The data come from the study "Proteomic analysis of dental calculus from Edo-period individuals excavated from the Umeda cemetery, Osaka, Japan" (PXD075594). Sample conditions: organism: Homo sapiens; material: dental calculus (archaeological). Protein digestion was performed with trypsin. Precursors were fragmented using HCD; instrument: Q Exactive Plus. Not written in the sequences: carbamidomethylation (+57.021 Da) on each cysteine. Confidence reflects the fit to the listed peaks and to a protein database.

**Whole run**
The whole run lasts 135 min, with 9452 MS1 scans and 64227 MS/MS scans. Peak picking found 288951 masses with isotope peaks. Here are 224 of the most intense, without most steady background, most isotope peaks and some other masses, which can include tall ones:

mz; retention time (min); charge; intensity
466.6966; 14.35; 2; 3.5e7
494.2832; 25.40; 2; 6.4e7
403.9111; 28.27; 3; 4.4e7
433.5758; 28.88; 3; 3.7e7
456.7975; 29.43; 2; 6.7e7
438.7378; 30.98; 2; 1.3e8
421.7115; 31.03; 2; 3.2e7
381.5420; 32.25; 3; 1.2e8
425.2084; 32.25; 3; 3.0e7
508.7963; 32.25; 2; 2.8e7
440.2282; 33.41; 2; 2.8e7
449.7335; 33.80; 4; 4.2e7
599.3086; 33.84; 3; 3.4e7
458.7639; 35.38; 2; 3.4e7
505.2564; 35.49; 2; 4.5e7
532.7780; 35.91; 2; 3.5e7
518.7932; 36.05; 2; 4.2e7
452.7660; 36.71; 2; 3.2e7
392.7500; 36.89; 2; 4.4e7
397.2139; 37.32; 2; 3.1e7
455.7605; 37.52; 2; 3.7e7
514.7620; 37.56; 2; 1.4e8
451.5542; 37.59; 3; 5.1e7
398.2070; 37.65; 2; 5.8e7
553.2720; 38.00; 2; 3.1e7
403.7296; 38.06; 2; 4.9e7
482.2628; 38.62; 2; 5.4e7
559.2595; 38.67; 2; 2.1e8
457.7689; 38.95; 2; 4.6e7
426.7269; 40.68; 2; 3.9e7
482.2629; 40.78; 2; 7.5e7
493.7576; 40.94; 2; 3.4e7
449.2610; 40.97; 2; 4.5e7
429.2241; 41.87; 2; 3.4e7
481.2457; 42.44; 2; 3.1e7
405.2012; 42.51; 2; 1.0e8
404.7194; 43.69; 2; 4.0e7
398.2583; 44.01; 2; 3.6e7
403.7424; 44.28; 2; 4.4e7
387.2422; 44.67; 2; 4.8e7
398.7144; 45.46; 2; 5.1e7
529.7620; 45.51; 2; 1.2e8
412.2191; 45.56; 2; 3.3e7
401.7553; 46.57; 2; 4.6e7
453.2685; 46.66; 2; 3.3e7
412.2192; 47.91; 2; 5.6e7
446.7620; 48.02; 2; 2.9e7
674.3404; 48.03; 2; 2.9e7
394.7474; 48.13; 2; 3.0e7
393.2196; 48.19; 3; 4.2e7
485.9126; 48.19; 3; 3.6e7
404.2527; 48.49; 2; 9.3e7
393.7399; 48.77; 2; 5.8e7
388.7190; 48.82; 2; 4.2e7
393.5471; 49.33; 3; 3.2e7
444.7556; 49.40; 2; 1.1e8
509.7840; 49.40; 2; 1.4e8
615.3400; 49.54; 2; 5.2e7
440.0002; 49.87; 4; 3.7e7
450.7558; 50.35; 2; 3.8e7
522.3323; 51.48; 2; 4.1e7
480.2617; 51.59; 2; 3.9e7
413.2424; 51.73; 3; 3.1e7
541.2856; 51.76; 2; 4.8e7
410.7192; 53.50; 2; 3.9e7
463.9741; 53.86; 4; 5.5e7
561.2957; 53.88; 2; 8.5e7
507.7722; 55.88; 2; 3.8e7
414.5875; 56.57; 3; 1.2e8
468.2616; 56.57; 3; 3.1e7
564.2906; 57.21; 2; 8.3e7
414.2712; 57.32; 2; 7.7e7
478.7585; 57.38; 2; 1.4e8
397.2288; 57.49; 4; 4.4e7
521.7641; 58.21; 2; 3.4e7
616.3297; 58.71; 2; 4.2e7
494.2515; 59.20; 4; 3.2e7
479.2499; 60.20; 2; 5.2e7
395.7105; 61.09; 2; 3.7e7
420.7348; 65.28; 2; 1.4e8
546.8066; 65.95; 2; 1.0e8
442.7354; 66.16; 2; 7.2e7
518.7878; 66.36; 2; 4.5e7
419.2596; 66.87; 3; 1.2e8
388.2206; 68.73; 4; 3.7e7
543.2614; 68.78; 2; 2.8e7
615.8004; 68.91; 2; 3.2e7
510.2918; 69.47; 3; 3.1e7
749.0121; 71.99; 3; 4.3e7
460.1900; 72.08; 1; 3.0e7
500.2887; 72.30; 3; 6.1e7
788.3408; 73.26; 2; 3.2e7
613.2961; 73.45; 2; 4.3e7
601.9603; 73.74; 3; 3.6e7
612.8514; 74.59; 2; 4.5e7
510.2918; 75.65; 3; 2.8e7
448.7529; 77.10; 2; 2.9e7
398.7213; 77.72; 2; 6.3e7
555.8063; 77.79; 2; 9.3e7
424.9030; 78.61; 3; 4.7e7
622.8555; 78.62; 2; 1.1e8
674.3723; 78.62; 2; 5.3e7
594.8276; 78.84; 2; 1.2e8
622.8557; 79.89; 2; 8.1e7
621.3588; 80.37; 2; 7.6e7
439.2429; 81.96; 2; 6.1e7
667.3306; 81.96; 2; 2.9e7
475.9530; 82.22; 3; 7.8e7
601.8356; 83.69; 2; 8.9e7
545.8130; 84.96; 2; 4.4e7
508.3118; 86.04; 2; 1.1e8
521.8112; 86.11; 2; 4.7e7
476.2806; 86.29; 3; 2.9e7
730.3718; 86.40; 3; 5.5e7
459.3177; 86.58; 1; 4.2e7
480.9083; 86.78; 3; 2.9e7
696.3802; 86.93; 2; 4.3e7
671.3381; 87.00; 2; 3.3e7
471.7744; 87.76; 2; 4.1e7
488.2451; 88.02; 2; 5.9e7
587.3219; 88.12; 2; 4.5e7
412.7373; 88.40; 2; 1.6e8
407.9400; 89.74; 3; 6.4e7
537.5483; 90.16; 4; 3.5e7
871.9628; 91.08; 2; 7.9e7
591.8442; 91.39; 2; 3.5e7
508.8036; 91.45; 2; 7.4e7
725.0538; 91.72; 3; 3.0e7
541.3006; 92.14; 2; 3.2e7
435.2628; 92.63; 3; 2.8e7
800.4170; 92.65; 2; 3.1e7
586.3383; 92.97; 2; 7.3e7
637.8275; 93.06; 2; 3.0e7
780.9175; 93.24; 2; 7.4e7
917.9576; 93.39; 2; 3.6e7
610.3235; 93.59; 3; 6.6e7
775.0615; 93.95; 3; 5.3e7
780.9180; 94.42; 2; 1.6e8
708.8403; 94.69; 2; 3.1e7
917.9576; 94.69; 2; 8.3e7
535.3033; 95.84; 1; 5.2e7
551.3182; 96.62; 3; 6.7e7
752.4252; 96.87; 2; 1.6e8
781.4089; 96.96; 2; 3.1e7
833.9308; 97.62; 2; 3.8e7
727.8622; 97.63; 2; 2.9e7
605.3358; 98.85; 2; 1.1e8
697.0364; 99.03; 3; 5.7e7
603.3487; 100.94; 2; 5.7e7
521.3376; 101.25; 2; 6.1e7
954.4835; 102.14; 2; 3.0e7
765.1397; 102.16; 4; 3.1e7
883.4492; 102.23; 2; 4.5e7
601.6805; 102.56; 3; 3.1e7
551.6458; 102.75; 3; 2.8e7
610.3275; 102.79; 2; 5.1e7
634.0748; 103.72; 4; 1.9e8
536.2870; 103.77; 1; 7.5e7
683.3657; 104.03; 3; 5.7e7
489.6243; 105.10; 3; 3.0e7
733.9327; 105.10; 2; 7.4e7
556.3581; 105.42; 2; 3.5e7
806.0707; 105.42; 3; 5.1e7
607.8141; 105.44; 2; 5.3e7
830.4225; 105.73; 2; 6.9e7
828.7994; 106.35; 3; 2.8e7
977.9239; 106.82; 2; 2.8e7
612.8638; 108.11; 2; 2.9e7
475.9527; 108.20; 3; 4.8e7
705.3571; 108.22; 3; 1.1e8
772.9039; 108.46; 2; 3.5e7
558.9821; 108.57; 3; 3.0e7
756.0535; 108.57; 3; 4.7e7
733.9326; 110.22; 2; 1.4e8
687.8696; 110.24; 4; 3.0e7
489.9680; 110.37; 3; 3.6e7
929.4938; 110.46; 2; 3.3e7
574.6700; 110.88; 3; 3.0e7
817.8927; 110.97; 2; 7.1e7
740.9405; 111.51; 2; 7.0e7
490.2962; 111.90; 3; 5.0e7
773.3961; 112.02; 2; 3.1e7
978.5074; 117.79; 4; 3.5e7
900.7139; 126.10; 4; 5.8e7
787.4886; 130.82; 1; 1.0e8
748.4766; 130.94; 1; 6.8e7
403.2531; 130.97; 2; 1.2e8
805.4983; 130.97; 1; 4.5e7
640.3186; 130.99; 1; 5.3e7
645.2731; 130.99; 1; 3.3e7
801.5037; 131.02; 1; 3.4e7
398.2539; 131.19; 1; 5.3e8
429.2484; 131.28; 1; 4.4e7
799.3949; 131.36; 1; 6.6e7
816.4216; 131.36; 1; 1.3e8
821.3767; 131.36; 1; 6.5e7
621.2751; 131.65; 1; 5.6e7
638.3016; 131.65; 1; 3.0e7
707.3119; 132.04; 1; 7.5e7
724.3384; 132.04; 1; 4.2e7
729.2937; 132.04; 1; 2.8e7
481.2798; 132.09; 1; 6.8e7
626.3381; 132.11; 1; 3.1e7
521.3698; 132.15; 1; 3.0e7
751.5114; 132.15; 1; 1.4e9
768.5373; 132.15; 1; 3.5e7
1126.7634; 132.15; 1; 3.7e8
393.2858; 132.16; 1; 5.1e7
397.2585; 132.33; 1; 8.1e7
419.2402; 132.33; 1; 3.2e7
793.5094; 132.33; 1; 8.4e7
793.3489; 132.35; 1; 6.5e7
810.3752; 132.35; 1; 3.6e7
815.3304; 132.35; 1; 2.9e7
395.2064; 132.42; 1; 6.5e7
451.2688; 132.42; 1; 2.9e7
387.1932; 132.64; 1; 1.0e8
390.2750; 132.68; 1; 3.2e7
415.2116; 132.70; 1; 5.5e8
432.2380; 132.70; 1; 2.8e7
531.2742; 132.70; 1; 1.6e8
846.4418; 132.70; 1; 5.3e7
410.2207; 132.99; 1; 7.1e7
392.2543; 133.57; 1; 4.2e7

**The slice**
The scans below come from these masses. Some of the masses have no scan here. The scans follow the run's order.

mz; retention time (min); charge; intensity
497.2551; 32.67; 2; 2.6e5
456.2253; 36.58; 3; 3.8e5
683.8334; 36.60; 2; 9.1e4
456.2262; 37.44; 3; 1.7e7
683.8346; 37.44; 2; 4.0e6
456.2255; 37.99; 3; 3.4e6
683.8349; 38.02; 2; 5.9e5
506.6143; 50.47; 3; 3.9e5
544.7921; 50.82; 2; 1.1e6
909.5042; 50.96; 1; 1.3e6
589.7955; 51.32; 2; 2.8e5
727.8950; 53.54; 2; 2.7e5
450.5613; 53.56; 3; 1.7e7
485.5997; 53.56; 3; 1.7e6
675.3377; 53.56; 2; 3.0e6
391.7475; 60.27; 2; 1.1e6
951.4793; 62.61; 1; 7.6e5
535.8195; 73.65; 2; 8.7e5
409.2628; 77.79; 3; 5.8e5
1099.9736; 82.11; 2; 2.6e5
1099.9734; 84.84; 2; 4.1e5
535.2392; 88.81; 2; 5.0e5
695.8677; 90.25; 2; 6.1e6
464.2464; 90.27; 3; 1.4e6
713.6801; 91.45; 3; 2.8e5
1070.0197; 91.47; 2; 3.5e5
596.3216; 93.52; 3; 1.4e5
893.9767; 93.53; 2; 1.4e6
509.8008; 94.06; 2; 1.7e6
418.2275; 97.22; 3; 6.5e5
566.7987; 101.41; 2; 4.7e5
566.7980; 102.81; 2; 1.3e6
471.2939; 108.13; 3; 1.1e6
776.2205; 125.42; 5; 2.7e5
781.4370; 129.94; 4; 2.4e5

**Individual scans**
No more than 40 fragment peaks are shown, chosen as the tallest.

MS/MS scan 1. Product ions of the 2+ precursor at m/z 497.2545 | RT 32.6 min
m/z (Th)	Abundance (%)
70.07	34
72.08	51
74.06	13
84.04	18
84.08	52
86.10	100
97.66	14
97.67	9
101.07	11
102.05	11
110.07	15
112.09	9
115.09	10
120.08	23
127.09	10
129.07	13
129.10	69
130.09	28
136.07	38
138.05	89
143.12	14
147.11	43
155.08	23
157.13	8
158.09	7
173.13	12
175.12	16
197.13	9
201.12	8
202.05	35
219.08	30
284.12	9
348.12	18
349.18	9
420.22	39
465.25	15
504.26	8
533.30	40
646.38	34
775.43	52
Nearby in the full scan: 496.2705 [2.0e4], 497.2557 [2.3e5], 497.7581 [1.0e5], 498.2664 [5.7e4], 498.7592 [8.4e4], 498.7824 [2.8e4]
What each peak is: {"y1 +R": 175.12, "y3 +SS": 349.18, "y4 +A": 420.22, "y5 +I": 533.30, "y6 +L": 646.38, "y7 +E": 775.43, "b2 +AM[+15.9949]": 219.08, "b3 +E": 348.12, "y1-NH3": 158.09, "b2-CH4SO": 155.08, "b3-CH4SO": 284.12, "parent-CH4SO^2": 465.25, "Imm-E-H2O": 84.04, "Imm-L/I": 86.10, "Imm-E": 102.05, "Imm-R-NH3": 112.09}
Assignment: AM[+15.9949]ELIASSR (confidence 50%) / AM[+15.9949]ELISASR (confidence 45%)
Different peptides fit this precursor.

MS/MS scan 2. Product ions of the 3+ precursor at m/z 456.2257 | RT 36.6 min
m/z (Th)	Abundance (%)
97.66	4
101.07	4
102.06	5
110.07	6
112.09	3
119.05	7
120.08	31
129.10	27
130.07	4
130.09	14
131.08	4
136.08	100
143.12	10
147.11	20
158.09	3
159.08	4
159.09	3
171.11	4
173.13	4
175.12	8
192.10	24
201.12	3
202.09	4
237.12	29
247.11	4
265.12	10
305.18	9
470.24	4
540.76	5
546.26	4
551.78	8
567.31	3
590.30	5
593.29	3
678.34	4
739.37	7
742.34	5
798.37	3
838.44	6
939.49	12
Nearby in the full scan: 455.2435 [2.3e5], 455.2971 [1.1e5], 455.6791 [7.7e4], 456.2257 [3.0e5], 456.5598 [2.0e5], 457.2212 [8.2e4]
What each peak is: {"y1 +K": 147.11, "y3 +GT": 305.18, "y6 +YRD": 739.37, "y7 +V": 838.44, "y8 +T": 939.49, "y8^2": 470.24, "y9^2 +Y": 551.78, "b2 +YT": 265.12, "y1-H2O": 129.10, "y1-NH3": 130.09, "b2-H2O": 247.11, "a2": 237.12, "internal GT-CO": 131.08, "internal GT": 159.08, "internal TV-CO": 173.13, "internal TV": 201.12, "Imm-R-NH3": 112.09, "Imm-Y": 136.08}
Assignment: YTYTVYRDGTK (confidence 99%)

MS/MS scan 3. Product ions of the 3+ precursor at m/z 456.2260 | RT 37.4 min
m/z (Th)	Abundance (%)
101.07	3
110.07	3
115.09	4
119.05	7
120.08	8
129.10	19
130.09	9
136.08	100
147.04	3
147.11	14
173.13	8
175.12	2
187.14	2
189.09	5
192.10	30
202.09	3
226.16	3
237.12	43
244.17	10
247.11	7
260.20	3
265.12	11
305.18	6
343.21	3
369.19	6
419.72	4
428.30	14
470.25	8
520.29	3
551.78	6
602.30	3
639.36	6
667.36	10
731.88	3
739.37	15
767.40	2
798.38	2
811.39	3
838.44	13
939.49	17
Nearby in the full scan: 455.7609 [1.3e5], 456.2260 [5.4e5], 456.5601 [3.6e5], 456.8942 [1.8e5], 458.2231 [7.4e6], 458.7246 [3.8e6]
Same precursor as scan 2. Shared peaks include scan 2's b2, y1, y3, y6, y7, y8, y8^2 and y9^2.
What each peak is: {"y1 +K": 147.11, "y3 +GT": 305.18, "y6 +YRD": 739.37, "y7 +V": 838.44, "y7^2": 419.72, "y8 +T": 939.49, "y8^2": 470.25, "y9^2 +Y": 551.78, "y10^2 +T": 602.30, "b2 +YT": 265.12, "y1-H2O": 129.10, "y1-NH3": 130.09, "b2-H2O": 247.11, "a2": 237.12, "internal TVYR": 520.29, "Imm-Y": 136.08}
Assignment: YTYTVYRDGTK (confidence 99%)

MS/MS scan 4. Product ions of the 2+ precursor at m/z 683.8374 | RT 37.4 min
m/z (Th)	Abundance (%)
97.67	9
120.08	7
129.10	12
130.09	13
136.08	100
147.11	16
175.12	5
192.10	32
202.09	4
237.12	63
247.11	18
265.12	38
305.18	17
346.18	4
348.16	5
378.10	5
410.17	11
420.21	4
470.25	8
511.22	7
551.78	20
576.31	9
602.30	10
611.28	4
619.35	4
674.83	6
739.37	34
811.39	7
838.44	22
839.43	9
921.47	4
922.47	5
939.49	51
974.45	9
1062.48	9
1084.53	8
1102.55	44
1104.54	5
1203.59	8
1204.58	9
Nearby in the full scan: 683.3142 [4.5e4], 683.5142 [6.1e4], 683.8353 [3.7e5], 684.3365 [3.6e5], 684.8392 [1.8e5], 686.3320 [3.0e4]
Same neutral mass as scan 3, in a different charge state and at about the same time. Shared peaks include scan 3's y1, y3, y6, y7, y8, y8^2, y9^2 and y10^2.
What each peak is: {"y1 +K": 147.11, "y3 +GT": 305.18, "y5 +RD": 576.31, "y6 +Y": 739.37, "y7 +V": 838.44, "y8 +T": 939.49, "y8^2": 470.25, "y9 +Y": 1102.55, "y9^2": 551.78, "y10^2 +T": 602.30, "b2 +YT": 265.12, "b8": 1062.48, "y1-H2O": 129.10, "y1-NH3": 130.09, "y8-H2O": 921.47, "y9-H2O": 1084.53, "b2-H2O": 247.11, "b3-H2O": 410.17, "b4-H2O": 511.22, "a2": 237.12, "parent-H2O^2": 674.83, "Imm-Y": 136.08, "y8-H2O M+1": 922.47}
Assignment: YTYTVYRDGTK (confidence 99%)

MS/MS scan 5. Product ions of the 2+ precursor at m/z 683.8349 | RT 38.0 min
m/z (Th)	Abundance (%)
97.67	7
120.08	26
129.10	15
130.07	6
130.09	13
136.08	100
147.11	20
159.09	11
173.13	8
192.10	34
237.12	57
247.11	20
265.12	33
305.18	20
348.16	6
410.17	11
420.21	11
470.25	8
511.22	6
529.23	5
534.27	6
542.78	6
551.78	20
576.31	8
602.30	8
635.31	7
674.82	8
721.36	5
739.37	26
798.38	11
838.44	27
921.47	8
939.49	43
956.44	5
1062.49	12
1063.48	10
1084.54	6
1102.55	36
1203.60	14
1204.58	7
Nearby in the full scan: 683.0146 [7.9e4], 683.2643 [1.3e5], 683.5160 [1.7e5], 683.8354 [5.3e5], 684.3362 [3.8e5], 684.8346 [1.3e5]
Same neutral mass as scan 2, in a different charge state. Shared peaks include that scan's b2, y1, y3, y6, y7, y8, y8^2 and y9^2.
What each peak is: {"y1 +K": 147.11, "y3 +GT": 305.18, "y4 +D": 420.21, "y5 +R": 576.31, "y6 +Y": 739.37, "y7 +V": 838.44, "y8 +T": 939.49, "y8^2": 470.25, "y9 +Y": 1102.55, "y9^2": 551.78, "y10 +T": 1203.60, "y10^2": 602.30, "b2 +YT": 265.12, "b4 +YT": 529.23, "b8": 1062.49, "y1-H2O": 129.10, "y1-NH3": 130.09, "y6-H2O": 721.36, "y9-H2O": 1084.54, "y9-H2O^2": 542.78, "b2-H2O": 247.11, "b3-H2O": 410.17, "b4-H2O": 511.22, "a2": 237.12, "parent-H2O^2": 674.82, "internal VYRD": 534.27, "Imm-Y": 136.08}
Assignment: YTYTVYRDGTK (confidence 99%)

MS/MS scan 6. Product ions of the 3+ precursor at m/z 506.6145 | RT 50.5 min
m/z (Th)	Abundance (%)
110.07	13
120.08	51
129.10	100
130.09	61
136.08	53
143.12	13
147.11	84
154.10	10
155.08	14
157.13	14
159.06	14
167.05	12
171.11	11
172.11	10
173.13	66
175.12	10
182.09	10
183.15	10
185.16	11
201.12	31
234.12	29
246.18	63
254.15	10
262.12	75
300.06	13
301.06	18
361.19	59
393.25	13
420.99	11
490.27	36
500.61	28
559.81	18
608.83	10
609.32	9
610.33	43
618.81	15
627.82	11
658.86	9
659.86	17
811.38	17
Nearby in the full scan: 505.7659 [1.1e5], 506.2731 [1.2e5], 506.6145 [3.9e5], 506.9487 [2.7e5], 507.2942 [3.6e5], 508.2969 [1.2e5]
What each peak is: {"y1 +K": 147.11, "y2 +V": 246.18, "y10^2": 559.81, "y11^2 +T": 610.33, "y12^2 +V": 659.86, "y1-H2O": 129.10, "y1-NH3": 130.09, "b2-H2O": 182.09, "b12-H2O^2": 627.82, "a2": 172.11, "parent-H2O^3": 500.61}
Assignment: QAVTNVDRTISSVK (confidence 55%) / QAVTNVDRTLSSVK (confidence 30%)
Mass alone cannot separate the I and L versions.

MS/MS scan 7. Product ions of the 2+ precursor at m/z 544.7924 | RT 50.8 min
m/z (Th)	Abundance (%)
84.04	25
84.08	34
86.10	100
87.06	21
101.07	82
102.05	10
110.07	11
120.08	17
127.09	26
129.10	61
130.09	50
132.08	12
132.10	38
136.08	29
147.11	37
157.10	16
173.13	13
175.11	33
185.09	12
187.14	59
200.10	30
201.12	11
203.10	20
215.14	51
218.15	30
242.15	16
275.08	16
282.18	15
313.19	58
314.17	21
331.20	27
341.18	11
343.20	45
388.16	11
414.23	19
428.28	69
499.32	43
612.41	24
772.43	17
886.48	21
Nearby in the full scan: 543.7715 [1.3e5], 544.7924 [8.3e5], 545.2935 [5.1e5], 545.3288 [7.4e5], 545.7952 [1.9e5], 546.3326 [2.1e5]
What each peak is: {"y1 +K": 147.11, "y2 +A": 218.15, "y4 +PL": 428.28, "y5 +A": 499.32, "y6 +L": 612.41, "y7 +C": 772.43, "y8 +N": 886.48, "b2 +TT": 203.10, "y1-H2O": 129.10, "y1-NH3": 130.09, "y2-NH3": 201.12, "b2-H2O": 185.09, "a2": 175.11, "internal LAP": 282.18, "internal NCL": 388.16, "Imm-K-NH3": 84.08, "Imm-L/I": 86.10, "Imm-N": 87.06}
Assignment: TTNCLAPLAK (confidence 90%) / TTNCLAPIAK (confidence 5%)
Mass alone cannot separate the I and L versions.

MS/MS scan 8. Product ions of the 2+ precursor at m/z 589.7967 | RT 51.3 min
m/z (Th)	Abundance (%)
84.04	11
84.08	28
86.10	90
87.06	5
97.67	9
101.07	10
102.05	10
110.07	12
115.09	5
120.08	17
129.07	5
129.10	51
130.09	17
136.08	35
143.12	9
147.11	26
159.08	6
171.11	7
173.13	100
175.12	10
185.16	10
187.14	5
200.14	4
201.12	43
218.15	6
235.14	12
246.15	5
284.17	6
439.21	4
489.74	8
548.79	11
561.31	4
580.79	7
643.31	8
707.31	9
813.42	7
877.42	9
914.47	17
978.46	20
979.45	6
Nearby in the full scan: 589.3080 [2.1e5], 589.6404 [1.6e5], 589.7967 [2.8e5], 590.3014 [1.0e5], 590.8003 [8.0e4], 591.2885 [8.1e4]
What each peak is: {"y1 +K": 147.11, "y2 +H": 284.17, "y5 +EM[+15.9949]F": 707.31, "y7 +GI": 877.42, "y7^2": 439.21, "y8 +T": 978.46, "y8^2": 489.74, "b2 +TV": 201.12, "y1-H2O": 129.10, "y1-NH3": 130.09, "y5-CH4SO": 643.31, "y7-CH4SO": 813.42, "y8-CH4SO": 914.47, "a2": 173.13, "parent-H2O^2": 580.79, "internal GI-CO": 143.12, "internal TG": 159.08, "internal GI": 171.11, "Imm-E-H2O": 84.04, "Imm-K-NH3": 84.08, "Imm-L/I": 86.10, "Imm-E": 102.05, "Imm-H": 110.07, "Imm-F": 120.08}
Assignment: TVTGIEM[+15.9949]FHK (confidence 99%)

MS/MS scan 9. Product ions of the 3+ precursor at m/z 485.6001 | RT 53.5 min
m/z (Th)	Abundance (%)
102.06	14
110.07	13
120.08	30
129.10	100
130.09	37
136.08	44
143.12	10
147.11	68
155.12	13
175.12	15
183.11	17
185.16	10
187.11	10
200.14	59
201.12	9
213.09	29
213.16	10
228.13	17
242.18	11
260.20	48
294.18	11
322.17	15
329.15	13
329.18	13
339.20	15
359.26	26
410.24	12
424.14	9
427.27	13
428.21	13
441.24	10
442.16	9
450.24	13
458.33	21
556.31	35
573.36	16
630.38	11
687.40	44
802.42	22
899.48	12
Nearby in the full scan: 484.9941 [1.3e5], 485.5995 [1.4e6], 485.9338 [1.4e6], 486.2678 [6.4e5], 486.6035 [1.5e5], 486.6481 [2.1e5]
What each peak is: {"y1 +K": 147.11, "y2 +L": 260.20, "y3 +V": 359.26, "y4 +V": 458.33, "y5 +D": 573.36, "y6 +G": 630.38, "y7 +G": 687.40, "y8 +D": 802.42, "y9 +P": 899.48, "y9^2": 450.24, "b2 +NL": 228.13, "b4 +KA": 427.27, "b5 +E": 556.31, "y1-H2O": 129.10, "y1-NH3": 130.09, "y2-H2O": 242.18, "y9-H2O^2": 441.24, "b3-NH3": 339.20, "b4-NH3": 410.24, "a2": 200.14, "internal VL-CO": 185.16, "internal PD": 213.09, "internal VL": 213.16, "internal KAE": 329.18, "internal PDGGD": 442.16, "Imm-E": 102.06}
Assignment: NLKAEPDGGDVVLK (confidence 99%)

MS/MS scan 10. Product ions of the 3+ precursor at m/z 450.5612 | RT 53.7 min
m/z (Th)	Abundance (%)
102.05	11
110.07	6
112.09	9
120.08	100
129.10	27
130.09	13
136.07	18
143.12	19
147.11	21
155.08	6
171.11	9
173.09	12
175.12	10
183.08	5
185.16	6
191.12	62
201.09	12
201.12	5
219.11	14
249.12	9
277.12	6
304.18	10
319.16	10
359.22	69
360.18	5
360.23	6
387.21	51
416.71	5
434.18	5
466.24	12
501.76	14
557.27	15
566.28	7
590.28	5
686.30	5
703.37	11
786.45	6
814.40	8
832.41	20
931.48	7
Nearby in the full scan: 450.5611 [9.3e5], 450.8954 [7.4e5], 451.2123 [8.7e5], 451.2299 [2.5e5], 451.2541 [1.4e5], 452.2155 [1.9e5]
What each peak is: {"y1 +K": 147.11, "y3 +GD": 319.16, "y4 +D": 434.18, "y5 +R": 590.28, "y6 +L": 703.37, "y7 +E": 832.41, "y7^2": 416.71, "y8 +V": 931.48, "y8^2": 466.24, "y9^2 +A": 501.76, "y10^2 +E": 566.28, "b2 +AF": 219.11, "y1-H2O": 129.10, "y1-NH3": 130.09, "y7-H2O": 814.40, "y10-H2O^2": 557.27, "a2": 191.12, "internal AV-CO": 143.12, "internal AV": 171.11, "internal EA-CO": 173.09, "internal EA-H2O": 183.08, "internal EA": 201.09, "internal FE-CO": 249.12, "internal FE": 277.12, "Imm-E": 102.05, "Imm-R-NH3": 112.09, "Imm-F": 120.08}
Assignment: AFEAVELRDGDK (confidence 99%)

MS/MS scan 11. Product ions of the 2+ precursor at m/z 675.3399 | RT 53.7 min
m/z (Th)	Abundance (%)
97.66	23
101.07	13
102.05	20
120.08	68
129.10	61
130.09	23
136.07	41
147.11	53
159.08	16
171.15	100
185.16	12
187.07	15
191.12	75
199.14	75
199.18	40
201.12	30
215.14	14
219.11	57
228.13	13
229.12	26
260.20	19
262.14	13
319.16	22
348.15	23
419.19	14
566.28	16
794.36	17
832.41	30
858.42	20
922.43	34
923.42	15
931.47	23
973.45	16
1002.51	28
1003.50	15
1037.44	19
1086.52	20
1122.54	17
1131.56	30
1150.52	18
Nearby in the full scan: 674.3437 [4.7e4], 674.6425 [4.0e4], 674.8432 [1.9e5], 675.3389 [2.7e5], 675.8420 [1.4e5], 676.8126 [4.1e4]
Same neutral mass as scan 10, at another charge and at about the same time. Shared peaks include scan 10's b2, y1, y3, y7, y8 and y10^2.
What each peak is: {"y1 +K": 147.11, "y2 +D": 262.14, "y3 +G": 319.16, "y7": 832.41, "y8 +V": 931.47, "y9 +A": 1002.51, "y10 +E": 1131.56, "y10^2": 566.28, "b2 +AF": 219.11, "b3 +E": 348.15, "b4 +A": 419.19, "y1-H2O": 129.10, "y1-NH3": 130.09, "a2": 191.12, "internal VE-CO": 201.12, "internal VE": 229.12, "Imm-E": 102.05, "Imm-F": 120.08}
Assignment: AFEAVELRDGDK (confidence 99%)

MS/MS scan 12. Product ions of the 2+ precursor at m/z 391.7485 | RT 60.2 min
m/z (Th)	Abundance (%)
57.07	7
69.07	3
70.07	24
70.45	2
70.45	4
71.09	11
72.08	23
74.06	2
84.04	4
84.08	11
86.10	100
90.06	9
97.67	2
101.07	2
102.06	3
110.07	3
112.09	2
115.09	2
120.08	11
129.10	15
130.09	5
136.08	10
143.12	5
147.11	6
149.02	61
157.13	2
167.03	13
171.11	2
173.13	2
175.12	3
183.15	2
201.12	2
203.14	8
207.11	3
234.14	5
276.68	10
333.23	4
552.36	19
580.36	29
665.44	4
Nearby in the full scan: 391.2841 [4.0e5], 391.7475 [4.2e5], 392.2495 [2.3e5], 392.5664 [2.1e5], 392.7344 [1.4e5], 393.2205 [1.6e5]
What each peak is: {"y1 +A": 90.06, "y2 +L": 203.14, "b5^2": 234.14, "b6 +L": 580.36, "a6": 552.36, "Imm-P": 70.07, "Imm-V": 72.08, "Imm-L/I": 86.10, "Imm-R-NH3": 112.09}
Assignment: GRVGPLLA (confidence 35%)

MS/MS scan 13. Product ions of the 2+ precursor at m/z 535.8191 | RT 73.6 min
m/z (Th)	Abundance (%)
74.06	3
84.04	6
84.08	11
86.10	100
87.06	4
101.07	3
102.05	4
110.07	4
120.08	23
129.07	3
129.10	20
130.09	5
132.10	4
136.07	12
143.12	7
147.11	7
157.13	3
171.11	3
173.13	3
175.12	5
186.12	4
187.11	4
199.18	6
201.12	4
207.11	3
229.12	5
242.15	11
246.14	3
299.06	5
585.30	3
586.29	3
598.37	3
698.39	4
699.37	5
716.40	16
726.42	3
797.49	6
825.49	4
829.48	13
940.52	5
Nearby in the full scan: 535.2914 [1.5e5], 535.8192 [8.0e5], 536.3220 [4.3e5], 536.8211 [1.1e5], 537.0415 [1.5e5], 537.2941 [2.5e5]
What each peak is: {"y1 +L": 132.10, "y2 +N": 246.14, "y6": 716.40, "y7 +I": 829.48, "b2 +AG": 129.07, "b3 +I": 242.15, "b6 +ISR": 598.37, "b7 +Q": 726.42, "b8 +V": 825.49, "y2-NH3": 229.12, "y6-H2O": 698.39, "y6-NH3": 699.37, "a2": 101.07, "a8": 797.49, "internal GI-CO": 143.12, "internal GI": 171.11, "internal IS-CO": 173.13, "internal IS": 201.12, "Imm-Q-NH3": 84.04, "Imm-L/I": 86.10, "Imm-N": 87.06}
Assignment: AGIISRQVNL (confidence 99%)

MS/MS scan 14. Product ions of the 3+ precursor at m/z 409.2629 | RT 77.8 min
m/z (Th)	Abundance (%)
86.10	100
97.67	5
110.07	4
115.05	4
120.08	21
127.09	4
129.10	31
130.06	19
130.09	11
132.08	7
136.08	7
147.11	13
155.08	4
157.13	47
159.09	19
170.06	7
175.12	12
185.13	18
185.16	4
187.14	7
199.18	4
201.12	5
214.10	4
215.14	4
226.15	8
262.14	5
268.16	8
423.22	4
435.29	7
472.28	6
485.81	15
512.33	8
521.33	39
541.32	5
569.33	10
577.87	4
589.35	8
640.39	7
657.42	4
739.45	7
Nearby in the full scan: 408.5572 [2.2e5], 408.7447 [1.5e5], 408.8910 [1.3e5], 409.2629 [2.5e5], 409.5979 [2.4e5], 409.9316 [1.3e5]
What each peak is: {"y1 +R": 175.12, "y7^2": 435.29, "y8^2 +T": 485.81, "y9^2 +A": 521.33, "y10^2 +L": 577.87, "b2 +AL": 185.13, "y4-NH3": 541.32, "y5-NH3": 640.39, "y6-NH3": 739.45, "y9-H2O^2": 512.33, "a2": 157.13, "internal TL-CO": 187.14, "internal TL": 215.14, "Imm-L/I": 86.10}
Assignment: ALATLVVNRIR (confidence 95%)

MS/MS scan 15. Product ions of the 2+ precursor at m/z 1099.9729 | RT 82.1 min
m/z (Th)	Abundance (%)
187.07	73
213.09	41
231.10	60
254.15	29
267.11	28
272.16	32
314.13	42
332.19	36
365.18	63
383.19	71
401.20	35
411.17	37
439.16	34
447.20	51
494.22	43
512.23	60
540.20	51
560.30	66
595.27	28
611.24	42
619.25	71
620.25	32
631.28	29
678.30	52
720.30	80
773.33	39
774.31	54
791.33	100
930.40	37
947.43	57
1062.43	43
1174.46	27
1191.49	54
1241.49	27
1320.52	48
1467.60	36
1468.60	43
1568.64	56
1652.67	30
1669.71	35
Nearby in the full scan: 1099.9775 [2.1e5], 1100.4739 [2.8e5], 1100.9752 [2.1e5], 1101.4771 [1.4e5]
What each peak is: {"y5": 619.25, "y6 +T": 720.30, "y7 +A": 791.33, "y9 +GV": 947.43, "y10 +D": 1062.43, "y11 +E": 1191.49, "y12 +E": 1320.52, "y13 +F": 1467.60, "y14 +T": 1568.64, "y15 +T": 1669.71, "b2 +EG": 187.07, "b4 +LT": 401.20, "y7-H2O": 773.33, "y7-NH3": 774.31, "y9-NH3": 930.40, "y11-NH3": 1174.46, "y15-NH3": 1652.67, "b4-H2O": 383.19, "b5-H2O": 512.23, "a3": 272.16, "internal TE-H2O": 213.09, "internal TE": 231.10, "internal HE": 267.11, "y13 M+1": 1468.60}
Assignment: EGLTETTFEEDGVATGNHEY (confidence 99%)

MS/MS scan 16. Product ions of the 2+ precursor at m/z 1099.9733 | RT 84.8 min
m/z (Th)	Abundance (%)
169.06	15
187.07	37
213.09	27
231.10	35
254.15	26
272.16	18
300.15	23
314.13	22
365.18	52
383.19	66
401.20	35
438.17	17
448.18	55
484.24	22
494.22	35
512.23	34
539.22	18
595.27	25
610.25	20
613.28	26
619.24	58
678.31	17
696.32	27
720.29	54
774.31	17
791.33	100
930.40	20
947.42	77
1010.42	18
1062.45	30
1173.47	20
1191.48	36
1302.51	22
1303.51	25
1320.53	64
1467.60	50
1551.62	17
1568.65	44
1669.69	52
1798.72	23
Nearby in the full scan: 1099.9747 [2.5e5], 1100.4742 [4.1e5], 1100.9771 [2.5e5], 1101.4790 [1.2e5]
Same precursor as scan 15, but 3 min later. The peaks in common include that scan's y7, y9, y10, y11, y12, y13, y14 and y15.
What each peak is: {"y3 +HEY": 448.18, "y5 +GN": 619.24, "y6 +T": 720.29, "y7 +A": 791.33, "y9 +GV": 947.42, "y10 +D": 1062.45, "y11 +E": 1191.48, "y12 +E": 1320.53, "y13 +F": 1467.60, "y14 +T": 1568.65, "y15 +T": 1669.69, "y16 +E": 1798.72, "b2 +EG": 187.07, "b3 +L": 300.15, "b4 +T": 401.20, "y7-NH3": 774.31, "y9-NH3": 930.40, "y11-H2O": 1173.47, "y12-H2O": 1302.51, "y12-NH3": 1303.51, "y14-NH3": 1551.62, "b2-H2O": 169.06, "b4-H2O": 383.19, "b5-H2O": 512.23, "b6-H2O": 613.28, "a3": 272.16, "internal TE-H2O": 213.09, "internal TE": 231.10, "internal GNHE": 438.17}
Assignment: EGLTETTFEEDGVATGNHEY (confidence 99%)

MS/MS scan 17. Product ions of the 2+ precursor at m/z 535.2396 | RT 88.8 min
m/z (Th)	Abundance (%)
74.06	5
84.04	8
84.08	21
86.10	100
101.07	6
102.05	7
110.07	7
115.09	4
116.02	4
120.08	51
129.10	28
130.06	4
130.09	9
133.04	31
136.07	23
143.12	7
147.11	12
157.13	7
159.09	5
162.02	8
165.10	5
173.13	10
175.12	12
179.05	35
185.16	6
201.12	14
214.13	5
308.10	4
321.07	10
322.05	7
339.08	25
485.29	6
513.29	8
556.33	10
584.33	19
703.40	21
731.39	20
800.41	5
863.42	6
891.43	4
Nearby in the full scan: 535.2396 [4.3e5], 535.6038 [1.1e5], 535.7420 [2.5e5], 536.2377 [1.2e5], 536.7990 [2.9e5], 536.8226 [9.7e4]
What each peak is: {"y1 +C": 179.05, "y2 +C": 339.08, "b2 +GR": 214.13, "b4 +LW": 513.29, "b5 +A": 584.33, "b6 +F": 731.39, "b7 +C": 891.43, "y2-H2O": 321.07, "a4": 485.29, "a5": 556.33, "a6": 703.40, "internal FC": 308.10, "Imm-L/I": 86.10, "Imm-F": 120.08, "Imm-C(cam)": 133.04, "Imm-W": 159.09}
Assignment: GRLWAFCC (confidence 99%)

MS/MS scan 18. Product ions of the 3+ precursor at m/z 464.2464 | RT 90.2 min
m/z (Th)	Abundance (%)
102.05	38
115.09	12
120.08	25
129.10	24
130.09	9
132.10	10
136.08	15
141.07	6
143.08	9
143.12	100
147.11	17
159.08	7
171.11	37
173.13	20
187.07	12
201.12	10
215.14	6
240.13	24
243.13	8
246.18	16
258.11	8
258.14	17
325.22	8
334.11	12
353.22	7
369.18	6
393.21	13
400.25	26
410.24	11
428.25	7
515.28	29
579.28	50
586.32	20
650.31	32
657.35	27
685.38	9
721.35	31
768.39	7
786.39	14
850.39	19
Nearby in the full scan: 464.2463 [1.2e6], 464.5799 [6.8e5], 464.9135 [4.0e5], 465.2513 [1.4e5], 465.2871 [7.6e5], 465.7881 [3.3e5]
What each peak is: {"y1 +K": 147.11, "y2 +V": 246.18, "y3 +M[+15.9949]": 393.21, "y5 +DA": 579.28, "y6 +A": 650.31, "y7 +A": 721.35, "y8 +E": 850.39, "b2 +GL": 171.11, "b5 +IGS": 428.25, "y1-H2O": 129.10, "y1-NH3": 130.09, "y5-CH4SO": 515.28, "y6-CH4SO": 586.32, "y7-CH4SO": 657.35, "y8-CH4SO": 786.39, "b5-H2O": 410.24, "a2": 143.12, "a5": 400.25, "internal AA-CO": 115.09, "internal AA": 143.08, "internal AD-CO": 159.08, "internal SI-CO": 173.13, "internal AD": 187.07, "internal SI": 201.12, "internal IE-CO": 215.14, "internal IGS-H2O": 240.13, "internal IE": 243.13, "internal AAD": 258.11, "internal IGS": 258.14, "internal DAM[+15.9949]": 334.11, "Imm-E": 102.05}
Assignment: GLIGSIEAADAM[+15.9949]VK (confidence 99%)

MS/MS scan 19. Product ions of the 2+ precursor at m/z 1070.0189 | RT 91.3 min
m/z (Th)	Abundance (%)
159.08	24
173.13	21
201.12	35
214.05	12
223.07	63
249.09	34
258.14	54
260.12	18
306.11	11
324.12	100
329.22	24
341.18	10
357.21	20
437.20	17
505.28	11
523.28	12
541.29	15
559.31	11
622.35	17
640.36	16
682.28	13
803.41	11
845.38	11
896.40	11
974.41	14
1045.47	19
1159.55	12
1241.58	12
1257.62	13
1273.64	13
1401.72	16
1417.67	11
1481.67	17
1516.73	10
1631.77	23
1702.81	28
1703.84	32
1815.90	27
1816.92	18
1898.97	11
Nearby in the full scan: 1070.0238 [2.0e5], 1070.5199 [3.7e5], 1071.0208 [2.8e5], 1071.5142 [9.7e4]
What each peak is: {"y2 +M[+15.9949]G": 223.07, "y3 +T": 324.12, "y4 +L": 437.20, "y13": 1481.67, "b2 +SL": 201.12, "b3 +G": 258.14, "b4 +V": 357.21, "b6 +TT": 559.31, "b12": 1273.64, "b13 +Q": 1401.72, "b15 +TE": 1631.77, "b16 +A": 1702.81, "b17 +L": 1815.90, "y2-CH4SO": 159.08, "y3-CH4SO": 260.12, "y3-H2O": 306.11, "y14-CH4SO": 1516.73, "b6-H2O": 541.29, "b7-H2O": 640.36, "b8-H2O": 803.41, "b18-H2O": 1898.97, "a2": 173.13, "a4": 329.22, "internal TM[+15.9949]": 249.09}
Assignment: SLGVTTVYVTHDQTEALTM[+15.9949]G (confidence 99%)

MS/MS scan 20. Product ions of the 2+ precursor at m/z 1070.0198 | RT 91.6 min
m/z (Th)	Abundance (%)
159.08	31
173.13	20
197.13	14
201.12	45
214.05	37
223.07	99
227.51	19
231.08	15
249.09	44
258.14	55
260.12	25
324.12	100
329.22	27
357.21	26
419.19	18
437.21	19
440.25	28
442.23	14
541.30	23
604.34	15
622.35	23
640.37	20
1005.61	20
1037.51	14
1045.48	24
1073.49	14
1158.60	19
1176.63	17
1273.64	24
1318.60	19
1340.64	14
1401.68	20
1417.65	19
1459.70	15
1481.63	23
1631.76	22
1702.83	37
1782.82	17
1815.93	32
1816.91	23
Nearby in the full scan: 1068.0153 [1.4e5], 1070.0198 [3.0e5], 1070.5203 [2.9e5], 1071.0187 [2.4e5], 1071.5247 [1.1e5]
Same precursor as scan 19 and at about the same time. The peaks in common include scan 19's b4, b12, b15, b16, b17, y2, y3 and y4.
What each peak is: {"y2 +M[+15.9949]G": 223.07, "y3 +T": 324.12, "y4 +L": 437.21, "y12": 1318.60, "y16": 1782.82, "b2 +SL": 201.12, "b3 +G": 258.14, "b4 +V": 357.21, "b11": 1158.60, "b12 +D": 1273.64, "b13 +Q": 1401.68, "b15 +TE": 1631.76, "b16 +A": 1702.83, "b17 +L": 1815.93, "y2-CH4SO": 159.08, "y3-CH4SO": 260.12, "y4-H2O": 419.19, "b5-H2O": 440.25, "b6-H2O": 541.30, "b7-H2O": 640.37, "a2": 173.13, "a4": 329.22, "internal TM[+15.9949]-H2O": 231.08, "internal TM[+15.9949]": 249.09}
Assignment: SLGVTTVYVTHDQTEALTM[+15.9949]G (confidence 99%)

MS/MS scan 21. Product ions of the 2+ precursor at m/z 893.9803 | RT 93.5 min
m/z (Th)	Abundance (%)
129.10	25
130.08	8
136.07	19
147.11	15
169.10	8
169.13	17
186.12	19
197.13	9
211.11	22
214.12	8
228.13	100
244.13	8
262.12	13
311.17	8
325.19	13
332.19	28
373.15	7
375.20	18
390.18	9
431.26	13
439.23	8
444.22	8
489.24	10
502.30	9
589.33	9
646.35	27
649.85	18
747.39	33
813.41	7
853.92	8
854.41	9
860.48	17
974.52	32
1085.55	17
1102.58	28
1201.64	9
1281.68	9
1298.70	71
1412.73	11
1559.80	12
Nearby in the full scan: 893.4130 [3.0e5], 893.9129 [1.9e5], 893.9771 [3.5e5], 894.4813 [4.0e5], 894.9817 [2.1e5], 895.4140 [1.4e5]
What each peak is: {"y1 +K": 147.11, "y3 +GQ": 332.19, "y4 +V": 431.26, "y5 +A": 502.30, "y6 +S": 589.33, "y7 +G": 646.35, "y8 +T": 747.39, "y9 +L": 860.48, "y10 +N": 974.52, "y11 +Q": 1102.58, "y12 +V": 1201.64, "y13 +P": 1298.70, "y13^2": 649.85, "y14 +N": 1412.73, "y15 +F": 1559.80, "b2 +VQ": 228.13, "b3 +F": 375.20, "b4 +N": 489.24, "b7 +PVQ": 813.41, "y1-H2O": 129.10, "y1-NH3": 130.08, "y11-NH3": 1085.55, "y13-NH3": 1281.68, "b2-NH3": 211.11, "internal PV-CO": 169.13, "internal PV": 197.13, "internal FN": 262.12, "internal NPV": 311.17, "internal PVQ": 325.19, "internal QFN": 390.18, "internal NPVQ": 439.23}
Assignment: VQFNPVQNLTGSAVGQK (confidence 99%)

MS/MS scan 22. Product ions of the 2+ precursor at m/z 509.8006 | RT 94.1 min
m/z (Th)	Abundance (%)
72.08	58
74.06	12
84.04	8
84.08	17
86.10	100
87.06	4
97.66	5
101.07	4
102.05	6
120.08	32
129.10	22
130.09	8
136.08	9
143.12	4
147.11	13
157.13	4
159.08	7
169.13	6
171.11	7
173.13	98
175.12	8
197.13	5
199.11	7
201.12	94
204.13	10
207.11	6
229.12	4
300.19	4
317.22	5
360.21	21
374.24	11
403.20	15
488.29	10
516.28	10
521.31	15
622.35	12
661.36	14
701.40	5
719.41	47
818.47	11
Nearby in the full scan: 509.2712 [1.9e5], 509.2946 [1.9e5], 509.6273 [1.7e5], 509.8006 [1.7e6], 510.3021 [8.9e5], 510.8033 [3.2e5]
What each peak is: {"y1 +K": 147.11, "y2 +G": 204.13, "y3 +I": 317.22, "y4 +G": 374.24, "y5 +F": 521.31, "y6 +T": 622.35, "y7 +P": 719.41, "y7^2": 360.21, "y8 +V": 818.47, "b2 +SI": 201.12, "b3 +V": 300.19, "y1-H2O": 129.10, "y1-NH3": 130.09, "y7-H2O": 701.40, "a2": 173.13, "internal GI-CO": 143.12, "internal VP-CO": 169.13, "internal GI": 171.11, "internal VP": 197.13, "internal PT": 199.11, "internal PTFG": 403.20, "internal PTFGI": 516.28, "Imm-V": 72.08, "Imm-T": 74.06, "Imm-K-NH3": 84.08, "Imm-L/I": 86.10, "Imm-F": 120.08}
Assignment: SIVPTFGIGK (confidence 99%)

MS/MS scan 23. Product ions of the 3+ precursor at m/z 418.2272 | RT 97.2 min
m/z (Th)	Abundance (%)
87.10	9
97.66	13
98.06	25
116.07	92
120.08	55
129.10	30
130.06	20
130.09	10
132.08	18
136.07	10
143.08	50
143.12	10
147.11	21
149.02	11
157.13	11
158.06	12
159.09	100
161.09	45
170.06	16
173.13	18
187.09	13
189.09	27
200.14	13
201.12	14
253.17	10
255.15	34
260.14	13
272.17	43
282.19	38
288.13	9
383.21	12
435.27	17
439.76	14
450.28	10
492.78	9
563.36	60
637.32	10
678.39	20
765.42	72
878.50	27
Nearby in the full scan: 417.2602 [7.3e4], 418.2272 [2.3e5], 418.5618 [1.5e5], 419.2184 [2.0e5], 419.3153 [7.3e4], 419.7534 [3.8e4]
What each peak is: {"y1 +K": 147.11, "y3 +RF": 450.28, "y4 +L": 563.36, "y4^2": 282.19, "y5 +D": 678.39, "y6 +S": 765.42, "y6^2": 383.21, "y7 +L": 878.50, "y7^2": 439.76, "b2 +ST": 189.09, "y1-H2O": 129.10, "y1-NH3": 130.09, "a2": 161.09, "internal LS-CO": 173.13, "internal LS": 201.12, "internal TW-CO": 260.14, "internal TW": 288.13, "Imm-F": 120.08, "Imm-W": 159.09}
Assignment: STWLSDLRFK (confidence 99%)

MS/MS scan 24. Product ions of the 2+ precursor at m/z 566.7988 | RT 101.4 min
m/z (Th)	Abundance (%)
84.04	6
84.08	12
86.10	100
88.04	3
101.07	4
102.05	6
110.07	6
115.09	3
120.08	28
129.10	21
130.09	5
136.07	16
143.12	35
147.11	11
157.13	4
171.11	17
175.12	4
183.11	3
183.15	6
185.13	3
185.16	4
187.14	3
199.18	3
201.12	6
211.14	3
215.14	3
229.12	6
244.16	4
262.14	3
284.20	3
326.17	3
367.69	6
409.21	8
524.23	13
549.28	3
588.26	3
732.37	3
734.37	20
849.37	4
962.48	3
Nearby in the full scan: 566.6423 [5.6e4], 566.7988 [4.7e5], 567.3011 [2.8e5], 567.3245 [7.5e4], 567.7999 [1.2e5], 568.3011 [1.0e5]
What each peak is: {"y1 +K": 147.11, "y2 +D": 262.14, "y3 +F": 409.21, "y4 +N[+0.9840]": 524.23, "y6 +PI": 734.37, "y6^2": 367.69, "y8 +LD": 962.48, "b2 +GI": 171.11, "b3 +L": 284.20, "y1-H2O": 129.10, "y1-NH3": 130.09, "a2": 143.12, "internal PI-CO": 183.15, "internal LD-CO": 201.12, "internal PI": 211.14, "internal LD": 229.12, "internal LDP": 326.17, "Imm-K-NH3": 84.08, "Imm-L/I": 86.10, "Imm-D": 88.04, "Imm-F": 120.08}
Assignment: GILDPIN[+0.9840]FDK (confidence 99%)

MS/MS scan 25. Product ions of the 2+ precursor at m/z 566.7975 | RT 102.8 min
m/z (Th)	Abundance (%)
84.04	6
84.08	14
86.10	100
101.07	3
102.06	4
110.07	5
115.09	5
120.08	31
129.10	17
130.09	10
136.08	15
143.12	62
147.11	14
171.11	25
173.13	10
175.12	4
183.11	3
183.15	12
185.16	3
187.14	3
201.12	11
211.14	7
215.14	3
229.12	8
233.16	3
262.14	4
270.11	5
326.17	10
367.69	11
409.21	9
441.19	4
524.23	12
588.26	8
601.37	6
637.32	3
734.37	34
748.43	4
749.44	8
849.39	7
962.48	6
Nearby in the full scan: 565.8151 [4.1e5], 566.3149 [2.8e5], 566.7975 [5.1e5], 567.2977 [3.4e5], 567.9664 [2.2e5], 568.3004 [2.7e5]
Same precursor as scan 24. Recurring here: scan 24's b2, y1, y2, y3, y4, y6, y6^2 and y8.
What each peak is: {"y1 +K": 147.11, "y2 +D": 262.14, "y3 +F": 409.21, "y4 +N[+0.9840]": 524.23, "y5 +I": 637.32, "y6 +P": 734.37, "y6^2": 367.69, "y7 +D": 849.39, "y8 +L": 962.48, "b2 +GI": 171.11, "y1-H2O": 129.10, "y1-NH3": 130.09, "a2": 143.12, "internal PI-CO": 183.15, "internal LD-CO": 201.12, "internal PI": 211.14, "internal LD": 229.12, "internal LDP": 326.17, "internal DPIN[+0.9840]": 441.19, "internal PIN[+0.9840]FD": 588.26, "Imm-K-NH3": 84.08, "Imm-L/I": 86.10, "Imm-F": 120.08}
Assignment: GILDPIN[+0.9840]FDK (confidence 99%)

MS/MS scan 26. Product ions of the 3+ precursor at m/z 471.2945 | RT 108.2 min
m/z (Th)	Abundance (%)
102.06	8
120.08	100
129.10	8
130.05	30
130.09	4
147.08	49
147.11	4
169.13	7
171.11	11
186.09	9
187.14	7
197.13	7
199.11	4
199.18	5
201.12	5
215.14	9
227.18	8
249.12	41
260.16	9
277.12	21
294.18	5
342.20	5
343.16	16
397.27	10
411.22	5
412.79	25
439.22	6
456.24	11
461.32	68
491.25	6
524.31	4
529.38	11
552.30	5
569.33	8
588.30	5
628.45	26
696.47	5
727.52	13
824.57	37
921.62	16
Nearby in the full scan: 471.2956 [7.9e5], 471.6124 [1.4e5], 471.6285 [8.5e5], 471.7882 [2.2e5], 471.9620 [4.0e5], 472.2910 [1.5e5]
What each peak is: {"y1 +K": 147.11, "y4 +LRL": 529.38, "y5 +V": 628.45, "y6 +V": 727.52, "y7 +P": 824.57, "y7^2": 412.79, "y8 +P": 921.62, "y8^2": 461.32, "b2 +FE": 277.12, "b4 +IT": 491.25, "b5 +P": 588.30, "y1-H2O": 129.10, "y1-NH3": 130.09, "a2": 249.12, "internal PV-CO": 169.13, "internal TP-CO": 171.11, "internal IT-CO": 187.14, "internal PV": 197.13, "internal TP": 199.11, "internal IT": 215.14, "internal PPV": 294.18, "Imm-E": 102.06, "Imm-F": 120.08}
Assignment: FEITPPVVLRLK (confidence 99%)

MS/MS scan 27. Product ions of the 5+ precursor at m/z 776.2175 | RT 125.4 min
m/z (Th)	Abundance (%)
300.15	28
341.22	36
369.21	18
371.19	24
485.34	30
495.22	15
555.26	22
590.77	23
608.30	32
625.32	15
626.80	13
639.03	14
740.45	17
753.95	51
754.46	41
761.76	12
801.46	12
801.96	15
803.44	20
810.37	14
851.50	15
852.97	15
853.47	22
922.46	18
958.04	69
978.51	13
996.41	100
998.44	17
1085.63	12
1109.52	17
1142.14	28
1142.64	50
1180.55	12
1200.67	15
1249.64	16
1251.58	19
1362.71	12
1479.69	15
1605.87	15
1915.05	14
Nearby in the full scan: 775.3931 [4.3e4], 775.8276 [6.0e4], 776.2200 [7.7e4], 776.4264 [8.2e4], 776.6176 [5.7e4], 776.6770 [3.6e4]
What each peak is: {"y4": 485.34, "y10": 1200.67, "y13 +YEL": 1605.87, "y13^2": 803.44, "y14^2 +V": 852.97, "y16 +PL": 1915.05, "y16^2": 958.04, "y16^3": 639.03, "y20^2": 1142.14, "y20^3": 761.76, "internal DIA": 300.15, "internal IAGV": 341.22, "internal IPTG": 369.21, "y14^2 M+1": 853.47, "y20^2 M+1": 1142.64}
Assignment: HLDDISDDDIAGVNIPTGIPLVYELDEETLKPLKK picked at isotope +1 (confidence 55%) / HLDDISDDDIAGVN[+0.9840]IPTGIPLVYELDEETLKPLKK (confidence 5%)
A deamidated peptide is hard to tell from a heavier isotope of the unmodified one.

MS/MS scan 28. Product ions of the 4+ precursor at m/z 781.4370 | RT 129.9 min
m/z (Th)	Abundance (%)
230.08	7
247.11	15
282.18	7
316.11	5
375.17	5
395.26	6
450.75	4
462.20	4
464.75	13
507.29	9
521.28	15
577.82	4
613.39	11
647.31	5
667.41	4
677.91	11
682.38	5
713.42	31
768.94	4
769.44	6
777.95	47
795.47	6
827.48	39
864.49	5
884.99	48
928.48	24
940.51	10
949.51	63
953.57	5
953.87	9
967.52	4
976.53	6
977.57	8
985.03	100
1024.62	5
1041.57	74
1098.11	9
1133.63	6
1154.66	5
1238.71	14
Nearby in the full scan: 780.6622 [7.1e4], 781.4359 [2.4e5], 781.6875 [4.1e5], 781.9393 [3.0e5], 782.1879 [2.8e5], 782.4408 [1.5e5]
What each peak is: {"y11^2": 613.39, "y12^2 +E": 677.91, "y13^2 +A": 713.42, "y14^2 +E": 777.95, "y15^2 +V": 827.48, "y16^2 +D": 884.99, "y17^2 +E": 949.51, "y18^2 +A": 985.03, "y19^2 +I": 1041.57, "y20^2 +I": 1098.11, "y21^2 +A": 1133.63, "y23^2 +PL": 1238.71, "y8-NH3": 953.57, "y9-NH3": 1024.62, "y14-H2O^2": 768.94, "y17-H2O^2": 940.51, "y18-NH3^2": 976.53, "internal PLA": 282.18, "internal AED": 316.11, "internal PLAI": 395.26, "y14-H2O^2 M+1": 769.44}
Assignment: VMQ[+0.9840]TGKPLAIIAEDVEAEALATLVVNRIR picked at isotope +1 (confidence 70%) / VMQTGKPLAIIAEDVEAEALATLVVNRIR picked at isotope +2 (confidence 20%)
A deamidated peptide is hard to tell from a heavier isotope of the unmodified one.

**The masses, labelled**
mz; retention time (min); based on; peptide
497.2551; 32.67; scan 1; AM[+15.9949]ELIASSR (uncertain)
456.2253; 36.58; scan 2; YTYTVYRDGTK
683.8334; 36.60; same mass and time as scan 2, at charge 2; YTYTVYRDGTK
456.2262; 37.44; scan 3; YTYTVYRDGTK
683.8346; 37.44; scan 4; YTYTVYRDGTK
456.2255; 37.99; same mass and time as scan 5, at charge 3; YTYTVYRDGTK
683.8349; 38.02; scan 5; YTYTVYRDGTK
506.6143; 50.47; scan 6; QAVTNVDRTISSVK (I or L uncertain)
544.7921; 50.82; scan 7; TTNCLAPLAK
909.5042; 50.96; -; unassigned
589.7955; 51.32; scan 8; TVTGIEM[+15.9949]FHK
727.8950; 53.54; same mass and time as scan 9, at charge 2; NLKAEPDGGDVVLK
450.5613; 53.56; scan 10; AFEAVELRDGDK
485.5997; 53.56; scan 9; NLKAEPDGGDVVLK
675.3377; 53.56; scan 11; AFEAVELRDGDK
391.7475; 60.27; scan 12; GRVGPLLA (only a guess)
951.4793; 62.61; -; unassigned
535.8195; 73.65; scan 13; AGIISRQVNL
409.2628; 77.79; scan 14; ALATLVVNRIR
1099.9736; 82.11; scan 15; EGLTETTFEEDGVATGNHEY
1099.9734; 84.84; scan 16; EGLTETTFEEDGVATGNHEY
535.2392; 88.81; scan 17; GRLWAFCC
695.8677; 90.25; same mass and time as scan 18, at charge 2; GLIGSIEAADAM[+15.9949]VK
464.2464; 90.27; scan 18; GLIGSIEAADAM[+15.9949]VK
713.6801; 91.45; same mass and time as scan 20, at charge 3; SLGVTTVYVTHDQTEALTM[+15.9949]G
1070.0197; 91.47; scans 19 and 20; SLGVTTVYVTHDQTEALTM[+15.9949]G
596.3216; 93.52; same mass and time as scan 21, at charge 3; VQFNPVQNLTGSAVGQK
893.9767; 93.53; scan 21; VQFNPVQNLTGSAVGQK
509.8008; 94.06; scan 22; SIVPTFGIGK
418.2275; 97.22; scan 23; STWLSDLRFK
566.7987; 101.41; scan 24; GILDPIN[+0.9840]FDK
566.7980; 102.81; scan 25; GILDPIN[+0.9840]FDK
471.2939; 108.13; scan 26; FEITPPVVLRLK
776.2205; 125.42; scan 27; HLDDISDDDIAGVNIPTGIPLVYELDEETLKPLKK picked at isotope +1 (uncertain)
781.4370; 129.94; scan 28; VMQ[+0.9840]TGKPLAIIAEDVEAEALATLVVNRIR picked at isotope +1 (uncertain)